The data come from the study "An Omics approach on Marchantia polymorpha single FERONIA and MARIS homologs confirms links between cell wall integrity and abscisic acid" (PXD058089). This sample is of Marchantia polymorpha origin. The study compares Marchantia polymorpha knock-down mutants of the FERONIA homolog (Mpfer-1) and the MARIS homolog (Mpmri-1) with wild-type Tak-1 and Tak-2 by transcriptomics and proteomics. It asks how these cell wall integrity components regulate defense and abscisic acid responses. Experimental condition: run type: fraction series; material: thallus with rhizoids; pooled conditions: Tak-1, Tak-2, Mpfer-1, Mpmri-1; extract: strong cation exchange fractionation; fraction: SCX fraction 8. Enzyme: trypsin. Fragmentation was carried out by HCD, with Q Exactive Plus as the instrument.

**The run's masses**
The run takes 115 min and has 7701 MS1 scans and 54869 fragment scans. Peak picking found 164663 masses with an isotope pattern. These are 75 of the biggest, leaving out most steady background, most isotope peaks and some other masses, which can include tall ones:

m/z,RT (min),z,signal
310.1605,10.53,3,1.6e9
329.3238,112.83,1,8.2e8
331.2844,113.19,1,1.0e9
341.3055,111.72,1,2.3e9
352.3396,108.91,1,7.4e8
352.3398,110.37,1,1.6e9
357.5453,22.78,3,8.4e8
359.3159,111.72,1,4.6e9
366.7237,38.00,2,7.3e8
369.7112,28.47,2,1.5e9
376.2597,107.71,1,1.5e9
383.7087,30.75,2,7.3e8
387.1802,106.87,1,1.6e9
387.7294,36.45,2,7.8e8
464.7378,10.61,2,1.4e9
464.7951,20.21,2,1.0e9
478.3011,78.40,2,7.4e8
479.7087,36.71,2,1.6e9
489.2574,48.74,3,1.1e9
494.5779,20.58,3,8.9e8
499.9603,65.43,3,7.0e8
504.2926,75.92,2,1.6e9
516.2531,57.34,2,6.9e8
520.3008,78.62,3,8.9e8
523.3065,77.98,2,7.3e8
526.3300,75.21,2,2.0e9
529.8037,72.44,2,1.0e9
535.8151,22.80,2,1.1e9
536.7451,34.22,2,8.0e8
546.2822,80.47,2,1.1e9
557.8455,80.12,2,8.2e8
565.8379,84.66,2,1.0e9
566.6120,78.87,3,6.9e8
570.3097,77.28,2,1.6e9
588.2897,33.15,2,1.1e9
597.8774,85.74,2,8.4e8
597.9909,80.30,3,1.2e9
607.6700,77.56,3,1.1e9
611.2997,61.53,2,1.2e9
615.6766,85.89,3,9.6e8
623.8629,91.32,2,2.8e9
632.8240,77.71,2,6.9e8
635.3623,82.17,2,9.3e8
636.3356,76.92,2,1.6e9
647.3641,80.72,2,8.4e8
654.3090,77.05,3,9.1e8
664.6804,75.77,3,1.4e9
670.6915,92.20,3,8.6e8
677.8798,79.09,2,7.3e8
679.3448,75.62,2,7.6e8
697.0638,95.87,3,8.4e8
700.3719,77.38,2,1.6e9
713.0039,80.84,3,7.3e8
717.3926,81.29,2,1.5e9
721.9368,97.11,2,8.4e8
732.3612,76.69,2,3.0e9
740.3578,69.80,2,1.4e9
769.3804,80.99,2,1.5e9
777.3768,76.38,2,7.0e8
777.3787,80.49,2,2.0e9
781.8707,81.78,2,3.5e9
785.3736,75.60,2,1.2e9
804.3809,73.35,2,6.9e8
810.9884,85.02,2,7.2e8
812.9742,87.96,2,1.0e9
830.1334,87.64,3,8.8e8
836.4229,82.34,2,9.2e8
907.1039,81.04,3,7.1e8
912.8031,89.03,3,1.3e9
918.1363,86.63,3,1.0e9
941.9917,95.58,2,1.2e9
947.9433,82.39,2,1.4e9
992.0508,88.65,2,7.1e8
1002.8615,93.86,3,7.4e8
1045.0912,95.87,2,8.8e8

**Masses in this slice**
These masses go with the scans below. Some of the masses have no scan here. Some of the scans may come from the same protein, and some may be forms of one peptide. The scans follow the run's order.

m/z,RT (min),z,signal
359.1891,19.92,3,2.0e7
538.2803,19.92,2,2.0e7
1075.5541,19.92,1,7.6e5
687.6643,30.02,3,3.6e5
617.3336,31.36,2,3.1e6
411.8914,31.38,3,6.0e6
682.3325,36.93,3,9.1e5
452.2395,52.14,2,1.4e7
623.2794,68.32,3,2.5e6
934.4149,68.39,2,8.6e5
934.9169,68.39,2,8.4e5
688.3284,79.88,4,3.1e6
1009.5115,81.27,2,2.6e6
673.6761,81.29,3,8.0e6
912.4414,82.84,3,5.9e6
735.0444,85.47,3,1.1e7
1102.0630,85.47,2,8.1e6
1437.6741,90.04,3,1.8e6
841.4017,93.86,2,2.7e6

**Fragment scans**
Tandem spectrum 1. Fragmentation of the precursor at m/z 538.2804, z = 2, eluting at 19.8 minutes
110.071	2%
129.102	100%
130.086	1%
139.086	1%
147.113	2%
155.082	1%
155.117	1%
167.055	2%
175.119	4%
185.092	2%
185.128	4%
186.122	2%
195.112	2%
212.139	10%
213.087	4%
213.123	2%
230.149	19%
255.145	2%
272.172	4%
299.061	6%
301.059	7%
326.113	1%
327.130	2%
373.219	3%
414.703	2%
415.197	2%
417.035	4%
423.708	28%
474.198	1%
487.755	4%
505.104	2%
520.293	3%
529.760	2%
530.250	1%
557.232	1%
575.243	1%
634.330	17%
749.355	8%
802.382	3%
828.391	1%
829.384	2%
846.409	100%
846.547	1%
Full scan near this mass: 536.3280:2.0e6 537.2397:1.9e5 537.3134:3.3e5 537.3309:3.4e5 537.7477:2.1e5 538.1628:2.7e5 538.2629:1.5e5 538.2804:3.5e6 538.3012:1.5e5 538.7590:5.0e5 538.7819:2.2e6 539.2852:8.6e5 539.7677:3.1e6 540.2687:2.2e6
Assignments:
m/z 175.12: y1 +R
m/z 272.17: y2 +P
m/z 373.22: y3 +T
m/z 634.33: y5 +NF
m/z 749.36: y6 +D
m/z 846.41: y7 +P
m/z 423.71: y7 2+
m/z 487.76: y8 2+ +K
m/z 230.15: b2 +TK
m/z 255.15: y2-NH3
m/z 828.39: y7-H2O
m/z 829.38: y7-NH3
m/z 414.70: y7-H2O 2+
m/z 415.20: y7-NH3 2+
m/z 212.14: b2-H2O
m/z 213.12: b2-NH3
m/z 529.76: p-NH3 2+
m/z 185.09: internal PD-CO
m/z 213.09: internal PD
m/z 327.13: internal PDN
m/z 474.20: internal PDNF
m/z 575.24: internal PDNFT
Suggested sequence: TKPDNFTPR
Certainty: very high
From: DUF1499 domain-containing protein (Mp_3g02270, A0AAF6AWN1)

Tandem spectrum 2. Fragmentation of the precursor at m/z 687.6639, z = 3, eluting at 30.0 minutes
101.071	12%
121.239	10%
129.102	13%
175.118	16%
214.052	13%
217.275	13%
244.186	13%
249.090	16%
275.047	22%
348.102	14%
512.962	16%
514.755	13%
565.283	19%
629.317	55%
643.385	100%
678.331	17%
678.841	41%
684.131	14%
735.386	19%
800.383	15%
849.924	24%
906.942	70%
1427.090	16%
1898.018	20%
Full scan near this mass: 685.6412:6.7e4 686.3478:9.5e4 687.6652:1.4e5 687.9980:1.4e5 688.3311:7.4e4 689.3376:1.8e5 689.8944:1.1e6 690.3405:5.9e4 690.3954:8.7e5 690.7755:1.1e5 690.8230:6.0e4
Assignments:
m/z 175.12: y1 +R
m/z 514.76: y9 2+
m/z 565.28: y10 2+ +T
m/z 629.32: y11 2+ +Q
m/z 678.84: y12 2+ +V
m/z 735.39: y13 2+ +L
m/z 849.92: y15 2+ +ND
m/z 906.94: y16 2+ +N
m/z 249.09: b2 +TM[+15.9949]
m/z 101.07: Imm-Q
Suggested sequence: TM[+15.9949]NNDLVQTQPSNRPSSR
Certainty: high
From: Uncharacterized protein (AXG93_977s1220, A0A176WEH4)

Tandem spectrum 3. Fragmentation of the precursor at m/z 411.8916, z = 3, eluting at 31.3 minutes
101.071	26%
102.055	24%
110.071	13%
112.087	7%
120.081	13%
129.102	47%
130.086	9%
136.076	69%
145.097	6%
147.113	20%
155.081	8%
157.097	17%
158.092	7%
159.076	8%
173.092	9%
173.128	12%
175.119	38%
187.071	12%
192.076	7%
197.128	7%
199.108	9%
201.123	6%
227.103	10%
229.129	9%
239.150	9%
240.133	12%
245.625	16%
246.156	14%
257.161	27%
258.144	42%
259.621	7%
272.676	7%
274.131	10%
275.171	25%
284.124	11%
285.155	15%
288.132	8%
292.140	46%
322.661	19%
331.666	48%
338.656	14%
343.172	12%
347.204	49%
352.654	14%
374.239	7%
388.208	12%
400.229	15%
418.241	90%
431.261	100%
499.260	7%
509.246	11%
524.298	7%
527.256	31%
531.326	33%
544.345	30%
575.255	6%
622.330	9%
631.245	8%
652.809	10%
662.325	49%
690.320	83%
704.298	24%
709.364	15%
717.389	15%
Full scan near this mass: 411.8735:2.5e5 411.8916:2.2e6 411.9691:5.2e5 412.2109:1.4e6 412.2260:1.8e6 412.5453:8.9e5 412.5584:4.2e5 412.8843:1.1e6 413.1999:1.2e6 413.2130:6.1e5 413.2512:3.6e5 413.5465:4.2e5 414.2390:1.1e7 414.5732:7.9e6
Assignments:
m/z 147.11: y1 +K
m/z 275.17: y2 +Q
m/z 374.24: y3 +V
m/z 431.26: y4 +G
m/z 544.35: y5 +L
m/z 272.68: y5 2+
m/z 524.30: y9 2+
m/z 187.07: b2 +GE
m/z 343.17: b3 +R
m/z 527.26: b5 +PS
m/z 690.32: b6 +Y
m/z 129.10: y1-H2O
m/z 130.09: y1-NH3
m/z 257.16: y2-H2O
m/z 258.14: y2-NH3
m/z 509.25: b5-H2O
m/z 159.08: a2
m/z 499.26: a5
m/z 662.33: a6
m/z 285.16: internal GVQ
m/z 101.07: Imm-Q
m/z 102.06: Imm-E
m/z 112.09: Imm-R-NH3
m/z 136.08: Imm-Y
Suggested sequence: GERPSYLGVQK
Certainty: very high
From: DUF1499 domain-containing protein (Mp_3g02270, A0AAF6AWN1)

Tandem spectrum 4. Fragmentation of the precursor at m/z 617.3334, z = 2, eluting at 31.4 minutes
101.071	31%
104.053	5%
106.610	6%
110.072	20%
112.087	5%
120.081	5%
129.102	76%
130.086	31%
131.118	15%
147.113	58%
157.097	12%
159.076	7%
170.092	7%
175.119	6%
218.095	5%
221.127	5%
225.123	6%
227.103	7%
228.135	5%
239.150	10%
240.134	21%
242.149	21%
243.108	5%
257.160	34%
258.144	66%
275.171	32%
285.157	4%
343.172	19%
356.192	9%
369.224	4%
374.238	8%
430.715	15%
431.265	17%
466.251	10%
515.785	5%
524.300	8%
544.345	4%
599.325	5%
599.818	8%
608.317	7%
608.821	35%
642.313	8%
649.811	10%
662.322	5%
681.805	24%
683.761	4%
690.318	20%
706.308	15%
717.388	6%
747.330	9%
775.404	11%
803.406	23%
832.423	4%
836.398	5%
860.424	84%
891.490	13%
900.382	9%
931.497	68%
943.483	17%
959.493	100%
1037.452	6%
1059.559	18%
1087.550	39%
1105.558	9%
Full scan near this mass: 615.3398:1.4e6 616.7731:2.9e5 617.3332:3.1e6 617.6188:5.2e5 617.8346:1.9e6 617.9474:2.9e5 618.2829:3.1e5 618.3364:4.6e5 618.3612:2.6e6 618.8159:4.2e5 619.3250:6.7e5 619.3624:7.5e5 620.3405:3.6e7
Same neutral mass as scan 3, in a different charge state and at about the same time. Recurring here: that scan's b3, b6, y1, y2, y3, y4, y5 and y9 2+.
Assignments:
m/z 147.11: y1 +K
m/z 275.17: y2 +Q
m/z 374.24: y3 +V
m/z 431.27: y4 +G
m/z 544.35: y5 +L
m/z 891.49: y8 +PSY
m/z 524.30: y9 2+ +R
m/z 343.17: b3 +GER
m/z 690.32: b6 +PSY
m/z 803.41: b7 +L
m/z 860.42: b8 +G
m/z 430.72: b8 2+
m/z 959.49: b9 +V
m/z 1087.55: b10 +Q
m/z 129.10: y1-H2O
m/z 130.09: y1-NH3
m/z 257.16: y2-H2O
m/z 258.14: y2-NH3
m/z 515.79: y9-NH3 2+
m/z 159.08: a2
m/z 662.32: a6
m/z 775.40: a7
m/z 931.50: a9
m/z 1059.56: a10
m/z 608.82: p-NH3 2+
m/z 157.10: internal GV
m/z 228.14: internal VQ
m/z 285.16: internal GVQ
m/z 101.07: Imm-Q
m/z 112.09: Imm-R-NH3
Suggested sequence: GERPSYLGVQK
Certainty: very high
From: DUF1499 domain-containing protein (Mp_3g02270, A0AAF6AWN1)

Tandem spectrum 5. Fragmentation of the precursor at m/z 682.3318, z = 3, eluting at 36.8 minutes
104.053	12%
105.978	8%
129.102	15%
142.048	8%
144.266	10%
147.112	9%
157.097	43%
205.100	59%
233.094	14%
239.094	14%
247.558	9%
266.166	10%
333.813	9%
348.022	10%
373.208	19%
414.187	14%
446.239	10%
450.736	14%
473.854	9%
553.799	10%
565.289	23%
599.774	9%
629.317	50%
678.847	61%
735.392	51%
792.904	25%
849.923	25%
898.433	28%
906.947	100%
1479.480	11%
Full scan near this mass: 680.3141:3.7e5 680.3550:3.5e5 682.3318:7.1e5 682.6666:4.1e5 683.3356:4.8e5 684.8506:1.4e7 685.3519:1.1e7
Relative to scan 2, the neutral mass is about 16.00 Da lighter. Recurring here: that scan's y10 2+, y11 2+, y12 2+, y13 2+, y15 2+ and y16 2+. Shifted by that mass: that scan's b2 to 233.09.
Assignments:
m/z 446.24: y4
m/z 450.74: y8 2+
m/z 565.29: y10 2+ +TQ
m/z 629.32: y11 2+ +Q
m/z 678.85: y12 2+ +V
m/z 735.39: y13 2+ +L
m/z 792.90: y14 2+ +D
m/z 849.92: y15 2+ +N
m/z 906.95: y16 2+ +N
m/z 233.09: b2 +TM
m/z 898.43: y16-NH3 2+
m/z 205.10: a2
m/z 104.05: Imm-M
Suggested sequence: TMNNDLVQTQPSNRPSSR
Certainty: very high
From: Uncharacterized protein (AXG93_977s1220, A0A176WEH4)

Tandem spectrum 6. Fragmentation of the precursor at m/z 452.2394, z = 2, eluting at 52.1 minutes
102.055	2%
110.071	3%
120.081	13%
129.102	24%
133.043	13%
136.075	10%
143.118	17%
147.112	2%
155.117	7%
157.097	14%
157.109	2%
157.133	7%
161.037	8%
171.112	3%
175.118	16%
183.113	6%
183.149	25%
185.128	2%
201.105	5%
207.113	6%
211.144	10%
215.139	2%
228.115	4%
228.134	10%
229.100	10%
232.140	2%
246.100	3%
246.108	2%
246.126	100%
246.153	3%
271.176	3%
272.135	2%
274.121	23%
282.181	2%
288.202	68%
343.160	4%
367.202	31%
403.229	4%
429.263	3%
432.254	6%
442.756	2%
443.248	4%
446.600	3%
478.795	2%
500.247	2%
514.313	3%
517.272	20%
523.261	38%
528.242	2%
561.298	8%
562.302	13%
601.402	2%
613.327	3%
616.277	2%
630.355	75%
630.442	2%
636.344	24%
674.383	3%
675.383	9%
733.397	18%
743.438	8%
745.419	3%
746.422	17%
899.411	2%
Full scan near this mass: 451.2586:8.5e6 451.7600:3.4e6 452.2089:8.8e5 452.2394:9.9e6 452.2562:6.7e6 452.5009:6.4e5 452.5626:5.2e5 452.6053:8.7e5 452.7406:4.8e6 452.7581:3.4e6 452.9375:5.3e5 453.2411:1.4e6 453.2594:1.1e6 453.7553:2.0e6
Assignments:
m/z 175.12: y1 +R
m/z 288.20: y2 +I
m/z 403.23: y3 +D
m/z 517.27: y4 +N
m/z 630.36: y5 +I
m/z 743.44: y6 +I
m/z 274.12: b2 +C[+57.0215]I
m/z 616.28: b5 +IND
m/z 157.11: y1-H2O
m/z 271.18: y2-NH3
m/z 500.25: y4-NH3
m/z 613.33: y5-NH3
m/z 133.04: a1
m/z 246.13: a2
m/z 228.13: internal IN
m/z 343.16: internal IND
Suggested sequence: C[+57.0215]IINDIR
Certainty: very high
From: Thaumatin-like protein (AXG93_2841s1270, A0A176WTI6)

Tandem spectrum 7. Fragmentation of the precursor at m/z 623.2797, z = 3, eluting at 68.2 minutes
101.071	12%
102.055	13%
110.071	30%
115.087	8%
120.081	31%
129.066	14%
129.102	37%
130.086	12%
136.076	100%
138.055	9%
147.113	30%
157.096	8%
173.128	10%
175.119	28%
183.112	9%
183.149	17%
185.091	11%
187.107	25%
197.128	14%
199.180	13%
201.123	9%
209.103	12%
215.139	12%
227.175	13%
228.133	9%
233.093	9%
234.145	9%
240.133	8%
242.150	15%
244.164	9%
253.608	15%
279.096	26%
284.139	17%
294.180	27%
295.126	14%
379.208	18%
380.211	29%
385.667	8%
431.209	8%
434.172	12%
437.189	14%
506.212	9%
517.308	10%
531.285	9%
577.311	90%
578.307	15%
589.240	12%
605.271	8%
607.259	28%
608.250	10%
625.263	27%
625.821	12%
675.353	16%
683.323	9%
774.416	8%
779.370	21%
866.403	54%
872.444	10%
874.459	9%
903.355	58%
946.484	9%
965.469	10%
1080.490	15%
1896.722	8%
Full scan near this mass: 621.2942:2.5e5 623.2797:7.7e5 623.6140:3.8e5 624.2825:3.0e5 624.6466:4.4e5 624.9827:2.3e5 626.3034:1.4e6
Assignments:
m/z 147.11: y1 +K
m/z 294.18: y2 +F
m/z 577.31: y4 +PW
m/z 779.37: y6 +SD
m/z 866.40: y7 +S
m/z 965.47: y8 +V
m/z 1080.49: y9 +D
m/z 209.10: b2 +HA
m/z 437.19: b4 +NN
m/z 625.26: b6 +ST
m/z 903.36: b8 +YD
m/z 129.10: y1-H2O
m/z 130.09: y1-NH3
m/z 506.21: b5-H2O
m/z 253.61: b5-H2O 2+
m/z 607.26: b6-H2O
m/z 385.67: b7-H2O 2+
m/z 187.11: internal VS
m/z 279.10: internal YD
m/z 284.14: internal PW
m/z 431.21: internal PWF
m/z 110.07: Imm-H
m/z 120.08: Imm-F
m/z 136.08: Imm-Y
Suggested sequence: HANNSTYDVSSDPWFK
Certainty: very high
From: SKI-interacting protein SKIP SNW domain-containing protein (AXG93_2587s1430, A0A176WQM2)

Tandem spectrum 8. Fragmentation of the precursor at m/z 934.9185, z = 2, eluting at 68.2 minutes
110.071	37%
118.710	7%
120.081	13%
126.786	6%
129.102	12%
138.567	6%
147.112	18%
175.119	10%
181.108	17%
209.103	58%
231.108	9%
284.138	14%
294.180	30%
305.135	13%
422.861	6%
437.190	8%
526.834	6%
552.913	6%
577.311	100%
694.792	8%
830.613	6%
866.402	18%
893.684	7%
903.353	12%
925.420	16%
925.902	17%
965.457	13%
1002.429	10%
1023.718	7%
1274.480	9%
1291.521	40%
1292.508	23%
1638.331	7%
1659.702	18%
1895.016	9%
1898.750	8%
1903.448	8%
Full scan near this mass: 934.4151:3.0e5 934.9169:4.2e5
Assignments:
m/z 147.11: y1 +K
m/z 294.18: y2 +F
m/z 577.31: y4 +PW
m/z 866.40: y7 +SSD
m/z 965.46: y8 +V
m/z 1659.70: y14
m/z 209.10: b2 +HA
m/z 437.19: b4 +NN
m/z 903.35: b8
m/z 1002.43: b9 +V
m/z 1291.52: b12 +SSD
m/z 694.79: b13 2+ +P
m/z 129.10: y1-H2O
m/z 305.14: b3-H2O
m/z 1274.48: b12-NH3
m/z 181.11: a2
m/z 925.42: p-H2O 2+
m/z 925.90: p-NH3 2+
m/z 284.14: internal PW
m/z 110.07: Imm-H
m/z 120.08: Imm-F
Suggested sequence: HANNSTYDVSSDPWFK at M+1
Certainty: very high
From: SKI-interacting protein SKIP SNW domain-containing protein (AXG93_2587s1430, A0A176WQM2)

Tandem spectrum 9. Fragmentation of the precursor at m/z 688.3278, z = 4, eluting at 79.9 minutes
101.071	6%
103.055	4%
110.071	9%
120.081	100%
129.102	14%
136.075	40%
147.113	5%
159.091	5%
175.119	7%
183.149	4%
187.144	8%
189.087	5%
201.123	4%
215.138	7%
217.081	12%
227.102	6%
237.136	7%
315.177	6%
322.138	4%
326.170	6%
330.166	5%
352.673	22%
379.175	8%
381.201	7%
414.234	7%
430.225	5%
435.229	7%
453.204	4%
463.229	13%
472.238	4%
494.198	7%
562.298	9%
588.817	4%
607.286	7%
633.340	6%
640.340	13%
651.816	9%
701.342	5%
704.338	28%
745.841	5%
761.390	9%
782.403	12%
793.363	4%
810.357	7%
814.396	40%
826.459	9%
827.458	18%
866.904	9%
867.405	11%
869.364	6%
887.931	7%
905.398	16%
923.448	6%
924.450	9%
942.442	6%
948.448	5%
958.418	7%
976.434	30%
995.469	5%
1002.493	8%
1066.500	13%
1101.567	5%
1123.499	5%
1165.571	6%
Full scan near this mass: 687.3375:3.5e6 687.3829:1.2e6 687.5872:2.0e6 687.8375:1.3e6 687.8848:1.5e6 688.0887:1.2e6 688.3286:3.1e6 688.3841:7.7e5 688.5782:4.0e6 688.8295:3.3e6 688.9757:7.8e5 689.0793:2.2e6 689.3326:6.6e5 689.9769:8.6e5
Assignments:
m/z 175.12: y1 +R
m/z 379.18: y3 +M[+15.9949]G
m/z 494.20: y4 +D
m/z 607.29: y5 +L
m/z 704.34: y6 +P
m/z 352.67: y6 2+
m/z 867.41: y7 +Y
m/z 995.47: y8 +Q
m/z 1066.50: y9 +A
m/z 1165.57: y10 +V
m/z 651.82: y11 2+ +H
m/z 701.34: y12 2+ +V
m/z 814.40: y14 2+ +PE
m/z 887.93: y15 2+ +F
m/z 923.45: y16 2+ +A
m/z 472.24: b4
m/z 905.40: b9
m/z 453.20: b9 2+
m/z 976.43: b10 +A
m/z 1123.50: b11 +F
m/z 793.36: b15 2+
m/z 942.44: b18 2+ +VAQ
m/z 315.18: y3-CH4SO
m/z 640.34: y6-CH4SO
m/z 1002.49: y9-CH4SO
m/z 1101.57: y10-CH4SO
m/z 782.40: y14-CH4SO 2+
m/z 958.42: b10-H2O
m/z 227.10: internal PE
m/z 237.14: internal VH
m/z 326.17: internal PEV
m/z 463.23: internal PEVH
m/z 562.30: internal PEVHV
m/z 101.07: Imm-Q
m/z 110.07: Imm-H
m/z 120.08: Imm-F
m/z 136.08: Imm-Y
Suggested sequence: KVEDFGDGGAFPEVHVAQYPLDM[+15.9949]GR
Certainty: very high
From: SKI-interacting protein SKIP SNW domain-containing protein (AXG93_2587s1430, A0A176WQM2)

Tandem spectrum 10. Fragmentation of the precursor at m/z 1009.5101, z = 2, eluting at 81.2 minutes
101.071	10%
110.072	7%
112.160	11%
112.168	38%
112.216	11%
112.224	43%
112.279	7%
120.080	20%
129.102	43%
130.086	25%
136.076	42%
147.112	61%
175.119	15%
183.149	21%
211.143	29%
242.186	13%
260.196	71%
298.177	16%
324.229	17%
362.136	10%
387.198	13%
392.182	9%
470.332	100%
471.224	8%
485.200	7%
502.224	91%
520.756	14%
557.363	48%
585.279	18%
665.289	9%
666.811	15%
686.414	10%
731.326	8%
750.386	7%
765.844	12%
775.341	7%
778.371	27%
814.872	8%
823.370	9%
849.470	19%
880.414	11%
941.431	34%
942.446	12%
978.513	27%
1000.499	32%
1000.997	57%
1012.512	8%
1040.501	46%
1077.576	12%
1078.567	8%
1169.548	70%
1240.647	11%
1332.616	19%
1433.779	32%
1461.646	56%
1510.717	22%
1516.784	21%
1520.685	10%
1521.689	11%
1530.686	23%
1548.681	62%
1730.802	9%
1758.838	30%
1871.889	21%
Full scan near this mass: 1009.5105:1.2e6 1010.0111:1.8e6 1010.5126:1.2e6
Assignments:
m/z 147.11: y1 +K
m/z 260.20: y2 +L
m/z 470.33: y4 +PL
m/z 557.36: y5 +S
m/z 686.41: y6 +E
m/z 849.47: y7 +Y
m/z 978.51: y8 +E
m/z 1077.58: y9 +V
m/z 1240.65: y10 +Y
m/z 1516.78: y12 +YI
m/z 387.20: b3 +RTE
m/z 502.22: b4 +D
m/z 665.29: b5 +Y
m/z 778.37: b6 +I
m/z 941.43: b7 +Y
m/z 1040.50: b8 +V
m/z 520.76: b8 2+
m/z 1169.55: b9 +E
m/z 585.28: b9 2+
m/z 1332.62: b10 +Y
m/z 666.81: b10 2+
m/z 1461.65: b11 +E
m/z 731.33: b11 2+
m/z 1548.68: b12 +S
m/z 823.37: b13 2+ +P
m/z 1758.84: b14 +L
m/z 1871.89: b15 +L
m/z 129.10: y1-H2O
m/z 130.09: y1-NH3
m/z 242.19: y2-H2O
m/z 750.39: y12-NH3 2+
m/z 485.20: b4-NH3
m/z 1530.69: b12-H2O
m/z 765.84: b12-H2O 2+
m/z 1012.51: a8
m/z 1520.69: a12
m/z 1000.50: p-H2O 2+
m/z 1001.00: p-NH3 2+
m/z 183.15: internal PL-CO
m/z 211.14: internal PL
m/z 298.18: internal SPL
m/z 324.23: internal PLL
m/z 392.18: internal DYI
m/z 136.08: Imm-Y
m/z 1521.69: a12 isotope
Suggested sequence: RTEDYIYVEYESPLLK
Certainty: very high
From: DUF1499 domain-containing protein (Mp_3g02270, A0AAF6AWN1)

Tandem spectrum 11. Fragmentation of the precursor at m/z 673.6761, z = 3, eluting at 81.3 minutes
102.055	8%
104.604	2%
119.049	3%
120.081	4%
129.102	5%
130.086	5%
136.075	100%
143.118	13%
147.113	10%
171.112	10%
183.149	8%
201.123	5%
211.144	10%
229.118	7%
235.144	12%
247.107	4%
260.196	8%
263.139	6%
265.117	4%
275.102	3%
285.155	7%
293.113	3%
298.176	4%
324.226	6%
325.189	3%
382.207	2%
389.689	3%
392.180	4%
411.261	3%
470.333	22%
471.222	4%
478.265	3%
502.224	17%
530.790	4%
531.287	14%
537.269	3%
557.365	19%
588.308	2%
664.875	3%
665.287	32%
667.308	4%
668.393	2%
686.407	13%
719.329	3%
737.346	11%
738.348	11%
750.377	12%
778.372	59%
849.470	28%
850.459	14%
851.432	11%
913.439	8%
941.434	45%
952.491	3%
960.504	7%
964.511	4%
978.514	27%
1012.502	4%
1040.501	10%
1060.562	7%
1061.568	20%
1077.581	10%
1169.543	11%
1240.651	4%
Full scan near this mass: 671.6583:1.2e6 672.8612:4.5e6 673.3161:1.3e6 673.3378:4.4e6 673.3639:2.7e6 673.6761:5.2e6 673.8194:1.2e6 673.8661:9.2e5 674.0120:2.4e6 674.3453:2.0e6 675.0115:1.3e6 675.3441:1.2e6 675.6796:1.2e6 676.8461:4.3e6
Assignments:
m/z 147.11: y1 +K
m/z 260.20: y2 +L
m/z 470.33: y4 +PL
m/z 557.37: y5 +S
m/z 686.41: y6 +E
m/z 849.47: y7 +Y
m/z 978.51: y8 +E
m/z 1077.58: y9 +V
m/z 1240.65: y10 +Y
m/z 502.22: b4
m/z 665.29: b5 +Y
m/z 778.37: b6 +I
m/z 389.69: b6 2+
m/z 941.43: b7 +Y
m/z 471.22: b7 2+
m/z 1040.50: b8 +V
m/z 1169.54: b9 +E
m/z 129.10: y1-H2O
m/z 130.09: y1-NH3
m/z 668.39: y6-H2O
m/z 960.50: y8-H2O
m/z 1060.56: y9-NH3
m/z 750.38: a6
m/z 913.44: a7
m/z 1012.50: a8
m/z 183.15: internal PL-CO
m/z 201.12: internal VE-CO
m/z 211.14: internal PL
m/z 229.12: internal VE
m/z 235.14: internal YV-CO
m/z 263.14: internal YV
m/z 265.12: internal EY-CO
m/z 275.10: internal EY-H2O
m/z 293.11: internal EY
m/z 298.18: internal SPL
m/z 324.23: internal PLL
m/z 392.18: internal DYI
m/z 411.26: internal SPLL
m/z 102.06: Imm-E
m/z 136.08: Imm-Y
m/z 1061.57: y9-NH3 isotope
Suggested sequence: RTEDYIYVEYESPLLK at M+1
Certainty: very high
From: DUF1499 domain-containing protein (Mp_3g02270, A0AAF6AWN1)

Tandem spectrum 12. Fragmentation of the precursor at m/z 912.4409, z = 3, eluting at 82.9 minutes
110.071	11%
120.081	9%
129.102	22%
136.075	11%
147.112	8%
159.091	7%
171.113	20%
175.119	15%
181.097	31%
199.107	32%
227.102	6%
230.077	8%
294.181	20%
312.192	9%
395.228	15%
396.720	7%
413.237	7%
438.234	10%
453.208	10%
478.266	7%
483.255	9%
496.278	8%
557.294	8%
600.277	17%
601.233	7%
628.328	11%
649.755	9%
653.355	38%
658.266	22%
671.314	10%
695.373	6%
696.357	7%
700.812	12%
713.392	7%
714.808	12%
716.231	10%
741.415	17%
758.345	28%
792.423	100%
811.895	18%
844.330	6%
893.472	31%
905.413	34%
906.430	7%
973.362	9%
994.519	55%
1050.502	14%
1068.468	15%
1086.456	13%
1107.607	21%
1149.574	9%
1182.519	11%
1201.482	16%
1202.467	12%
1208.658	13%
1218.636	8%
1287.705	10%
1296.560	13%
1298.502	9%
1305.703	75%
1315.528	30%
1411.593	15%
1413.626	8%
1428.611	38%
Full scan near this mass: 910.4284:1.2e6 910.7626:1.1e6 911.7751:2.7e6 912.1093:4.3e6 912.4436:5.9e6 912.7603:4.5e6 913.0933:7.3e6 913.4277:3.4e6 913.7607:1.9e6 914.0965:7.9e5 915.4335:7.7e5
Assignments:
m/z 175.12: y1 +R
m/z 1050.50: y9
m/z 1149.57: y10 +V
m/z 905.41: b9
m/z 453.21: b9 2+
m/z 671.31: y6-NH3
m/z 906.43: p-NH3 3+
m/z 110.07: Imm-H
m/z 120.08: Imm-F
m/z 136.08: Imm-Y
Suggested sequence: KVEDFGDGGAFPEVHVAQYPLDMGR at M+1
Certainty: low
From: SKI-interacting protein SKIP SNW domain-containing protein (AXG93_2587s1430, A0A176WQM2), if the peptide is right

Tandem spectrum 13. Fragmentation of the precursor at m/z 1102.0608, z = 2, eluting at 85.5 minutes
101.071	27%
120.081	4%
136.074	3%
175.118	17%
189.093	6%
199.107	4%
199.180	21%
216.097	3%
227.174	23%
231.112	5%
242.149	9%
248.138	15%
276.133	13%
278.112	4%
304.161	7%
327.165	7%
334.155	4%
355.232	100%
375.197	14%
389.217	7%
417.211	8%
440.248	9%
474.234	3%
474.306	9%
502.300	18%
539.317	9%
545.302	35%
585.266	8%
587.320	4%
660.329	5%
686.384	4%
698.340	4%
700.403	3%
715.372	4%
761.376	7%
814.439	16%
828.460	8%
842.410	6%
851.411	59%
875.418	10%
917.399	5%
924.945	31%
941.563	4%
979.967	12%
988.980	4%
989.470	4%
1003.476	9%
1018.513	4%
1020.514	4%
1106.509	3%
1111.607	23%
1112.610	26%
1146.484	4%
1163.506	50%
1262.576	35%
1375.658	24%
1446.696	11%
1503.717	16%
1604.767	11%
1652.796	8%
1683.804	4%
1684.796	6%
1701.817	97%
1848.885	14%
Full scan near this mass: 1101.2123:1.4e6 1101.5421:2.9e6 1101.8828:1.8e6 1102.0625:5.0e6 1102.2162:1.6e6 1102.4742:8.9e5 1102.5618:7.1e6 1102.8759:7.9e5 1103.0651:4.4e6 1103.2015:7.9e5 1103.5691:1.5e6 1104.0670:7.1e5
Assignments:
m/z 175.12: y1 +R
m/z 304.16: y2 +E
m/z 375.20: y3 +A
m/z 545.30: y5 +GL
m/z 660.33: y6 +D
m/z 761.38: y7 +T
m/z 875.42: y8 +N
m/z 1003.48: y9 +Q
m/z 1163.51: y10 +C[+57.0215]
m/z 1262.58: y11 +V
m/z 1375.66: y12 +L
m/z 1446.70: y13 +A
m/z 1503.72: y14 +G
m/z 1604.77: y15 +T
m/z 1701.82: y16 +P
m/z 851.41: y16 2+
m/z 1848.89: y17 +F
m/z 924.95: y17 2+
m/z 988.98: y18 2+ +Q
m/z 227.17: b2 +LI
m/z 355.23: b3 +Q
m/z 502.30: b4 +F
m/z 700.40: b6 +PT
m/z 828.46: b8 +GA
m/z 1146.48: y10-NH3
m/z 1683.80: y16-H2O
m/z 1684.80: y16-NH3
m/z 842.41: y16-H2O 2+
m/z 979.97: y18-H2O 2+
m/z 199.18: a2
m/z 474.31: a4
m/z 199.11: internal PT
m/z 216.10: internal NT
m/z 242.15: internal IQ
m/z 248.14: internal QF-CO
m/z 276.13: internal QF
m/z 327.17: internal PTGA
m/z 389.22: internal IQF
m/z 440.25: internal PTGAL
m/z 474.23: internal QFPT
m/z 539.32: internal PTGALV
m/z 101.07: Imm-Q
m/z 120.08: Imm-F
Suggested sequence: LIQFPTGALVC[+57.0215]QNTDGLAER
Certainty: very high
From: Thaumatin-like protein (AXG93_2841s1270, A0A176WTI6)

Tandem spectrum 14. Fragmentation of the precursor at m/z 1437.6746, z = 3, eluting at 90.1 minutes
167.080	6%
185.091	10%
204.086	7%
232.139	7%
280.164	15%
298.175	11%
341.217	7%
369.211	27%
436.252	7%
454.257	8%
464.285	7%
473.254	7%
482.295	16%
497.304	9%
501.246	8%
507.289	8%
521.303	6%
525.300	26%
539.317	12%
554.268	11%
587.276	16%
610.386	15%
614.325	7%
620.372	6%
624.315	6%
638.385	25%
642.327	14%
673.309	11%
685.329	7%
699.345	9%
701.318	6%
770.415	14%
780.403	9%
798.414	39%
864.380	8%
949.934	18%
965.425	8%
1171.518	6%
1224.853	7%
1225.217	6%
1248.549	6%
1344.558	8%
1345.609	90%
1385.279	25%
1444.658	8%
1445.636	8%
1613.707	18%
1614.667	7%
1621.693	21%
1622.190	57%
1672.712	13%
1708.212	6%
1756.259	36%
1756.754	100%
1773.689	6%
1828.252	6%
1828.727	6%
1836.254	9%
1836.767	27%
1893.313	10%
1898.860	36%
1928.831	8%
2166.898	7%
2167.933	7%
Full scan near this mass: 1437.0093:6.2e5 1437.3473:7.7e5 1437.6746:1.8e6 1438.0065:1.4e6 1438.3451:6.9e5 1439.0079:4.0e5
Assignments:
m/z 232.14: y2 +GR
m/z 587.28: y5 +PEE
m/z 701.32: y6 +N
m/z 864.38: y7 +Y
m/z 965.43: y8 +T
m/z 1248.55: y10 +PW
m/z 1345.61: y11 +P
m/z 673.31: y11 2+
m/z 1444.66: y12 +V
m/z 1898.86: y16
m/z 949.93: y16 2+
m/z 1622.19: y28 2+
m/z 1672.71: y29 2+ +T
m/z 1756.75: y31 2+ +PA
m/z 1836.77: y32 2+ +C[+57.0215]
m/z 1893.31: y33 2+ +L
m/z 1928.83: y34 2+ +A
m/z 454.26: b5
m/z 525.30: b6 +A
m/z 638.39: b7 +L
m/z 798.41: b8 +C[+57.0215]
m/z 1613.71: y28-NH3 2+
m/z 1828.25: y32-NH3 2+
m/z 436.25: b5-H2O
m/z 507.29: b6-H2O
m/z 620.37: b7-H2O
m/z 780.40: b8-H2O
m/z 497.30: a6
m/z 610.39: a7
m/z 770.42: a8
m/z 167.08: internal PS-H2O
m/z 185.09: internal PS
m/z 280.16: internal PSL-H2O
m/z 298.18: internal PSL
m/z 369.21: internal PSLA
m/z 482.30: internal PSLAL
m/z 554.27: internal PGHYV
Suggested sequence: GVPSLALC[+57.0215]PATPN[+0.9840]C[+57.0215]ISTAEEINDPGHYVPPWTYNPEEGR at M+1
Certainty: low
Could also be: GVPSLALC[+57.0215]PATPNC[+57.0215]ISTAEEIN[+0.9840]DPGHYVPPWTYNPEEGR at M+1 [very low]; GVPSLALC[+57.0215]PATPNC[+57.0215]ISTAEEINDPGHYVPPWTYNPEEGR at M+2 [very low]
The 1 Da shift has two readings: isotope or deamidation.
From: DUF1499 domain-containing protein (Mp_3g02270, A0AAF6AWN1)

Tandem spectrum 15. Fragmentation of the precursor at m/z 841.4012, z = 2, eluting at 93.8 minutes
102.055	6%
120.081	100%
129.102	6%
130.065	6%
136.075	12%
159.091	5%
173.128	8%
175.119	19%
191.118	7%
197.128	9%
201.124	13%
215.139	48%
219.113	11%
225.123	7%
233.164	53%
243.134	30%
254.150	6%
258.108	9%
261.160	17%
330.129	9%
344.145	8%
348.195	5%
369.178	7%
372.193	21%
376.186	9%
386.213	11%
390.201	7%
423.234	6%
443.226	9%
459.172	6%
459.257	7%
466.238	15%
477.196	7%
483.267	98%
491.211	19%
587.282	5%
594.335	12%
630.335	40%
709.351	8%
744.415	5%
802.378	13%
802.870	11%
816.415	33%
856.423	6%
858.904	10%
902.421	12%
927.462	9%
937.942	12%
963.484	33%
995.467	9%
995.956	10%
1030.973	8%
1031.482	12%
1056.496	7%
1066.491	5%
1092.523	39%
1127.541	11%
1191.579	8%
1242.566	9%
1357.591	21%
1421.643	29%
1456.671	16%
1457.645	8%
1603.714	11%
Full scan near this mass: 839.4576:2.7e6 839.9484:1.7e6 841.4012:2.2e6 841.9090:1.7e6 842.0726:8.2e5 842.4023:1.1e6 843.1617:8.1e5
Assignments:
m/z 175.12: y1 +R
m/z 386.21: y4 +PGG
m/z 483.27: y5 +P
m/z 630.34: y6 +F
m/z 816.42: y7 +W
m/z 963.48: y8 +F
m/z 1092.52: y9 +E
m/z 1421.64: y12 +DDV
m/z 261.16: b2 +FI
m/z 376.19: b3 +D
m/z 491.21: b4 +D
m/z 466.24: y5-NH3
m/z 233.16: a2
m/z 348.20: a3
m/z 330.13: internal DDV
m/z 344.15: internal IDD
m/z 459.17: internal DDVE
m/z 102.06: Imm-E
m/z 120.08: Imm-F
m/z 159.09: Imm-W
Suggested sequence: FIDDVEFWFPPGGR
Certainty: very high
From: DUF1499 domain-containing protein (Mp_3g02270, A0AAF6AWN1)

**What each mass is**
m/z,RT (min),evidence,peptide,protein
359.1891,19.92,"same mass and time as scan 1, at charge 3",TKPDNFTPR,DUF1499 domain-containing protein (A0AAF6AWN1)
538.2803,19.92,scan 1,TKPDNFTPR,DUF1499 domain-containing protein (A0AAF6AWN1)
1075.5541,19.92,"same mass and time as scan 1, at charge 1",TKPDNFTPR,DUF1499 domain-containing protein (A0AAF6AWN1)
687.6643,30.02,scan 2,TM[+15.9949]NNDLVQTQPSNRPSSR,Uncharacterized protein (A0A176WEH4)
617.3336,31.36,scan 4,GERPSYLGVQK,DUF1499 domain-containing protein (A0AAF6AWN1)
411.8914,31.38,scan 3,GERPSYLGVQK,DUF1499 domain-containing protein (A0AAF6AWN1)
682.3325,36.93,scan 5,TMNNDLVQTQPSNRPSSR,Uncharacterized protein (A0A176WEH4)
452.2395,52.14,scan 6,C[+57.0215]IINDIR,Thaumatin-like protein (A0A176WTI6)
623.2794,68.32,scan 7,HANNSTYDVSSDPWFK,SKI-interacting protein SKIP SNW domain-containing protein (A0A176WQM2)
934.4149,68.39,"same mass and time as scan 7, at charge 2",HANNSTYDVSSDPWFK,SKI-interacting protein SKIP SNW domain-containing protein (A0A176WQM2)
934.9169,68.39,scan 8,HANNSTYDVSSDPWFK at M+1,SKI-interacting protein SKIP SNW domain-containing protein (A0A176WQM2)
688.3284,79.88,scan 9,KVEDFGDGGAFPEVHVAQYPLDM[+15.9949]GR,SKI-interacting protein SKIP SNW domain-containing protein (A0A176WQM2)
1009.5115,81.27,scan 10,RTEDYIYVEYESPLLK,DUF1499 domain-containing protein (A0AAF6AWN1)
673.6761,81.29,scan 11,RTEDYIYVEYESPLLK at M+1,DUF1499 domain-containing protein (A0AAF6AWN1)
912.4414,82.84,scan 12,KVEDFGDGGAFPEVHVAQYPLDMGR at M+1 (only a guess),"SKI-interacting protein SKIP SNW domain-containing protein (A0A176WQM2), if the peptide is right"
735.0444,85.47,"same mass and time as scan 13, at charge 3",LIQFPTGALVC[+57.0215]QNTDGLAER,Thaumatin-like protein (A0A176WTI6)
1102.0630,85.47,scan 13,LIQFPTGALVC[+57.0215]QNTDGLAER,Thaumatin-like protein (A0A176WTI6)
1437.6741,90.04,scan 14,GVPSLALC[+57.0215]PATPN[+0.9840]C[+57.0215]ISTAEEINDPGHYVPPWTYNPEEGR at M+1 (uncertain),DUF1499 domain-containing protein (A0AAF6AWN1)
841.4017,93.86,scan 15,FIDDVEFWFPPGGR,DUF1499 domain-containing protein (A0AAF6AWN1)

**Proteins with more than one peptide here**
- Scans 1, 3, 4, 10, 11, 14 and 15: 5 peptides of DUF1499 domain-containing protein (Mp_3g02270, A0AAF6AWN1). These scans cover residues 96-145, 167-175 and 179-208 of its 248 residues.
- Scans 6 and 13: 2 peptides of Thaumatin-like protein (AXG93_2841s1270, A0A176WTI6). These scans cover residues 148-154 and 163-182 of its 246 residues.
- Scans 7, 8 and 9: 2 peptides of SKI-interacting protein SKIP SNW domain-containing protein (AXG93_2587s1430, A0A176WQM2). These scans cover residues 15-30 and 60-84 of its 611 residues. Scan 12 may belong here too.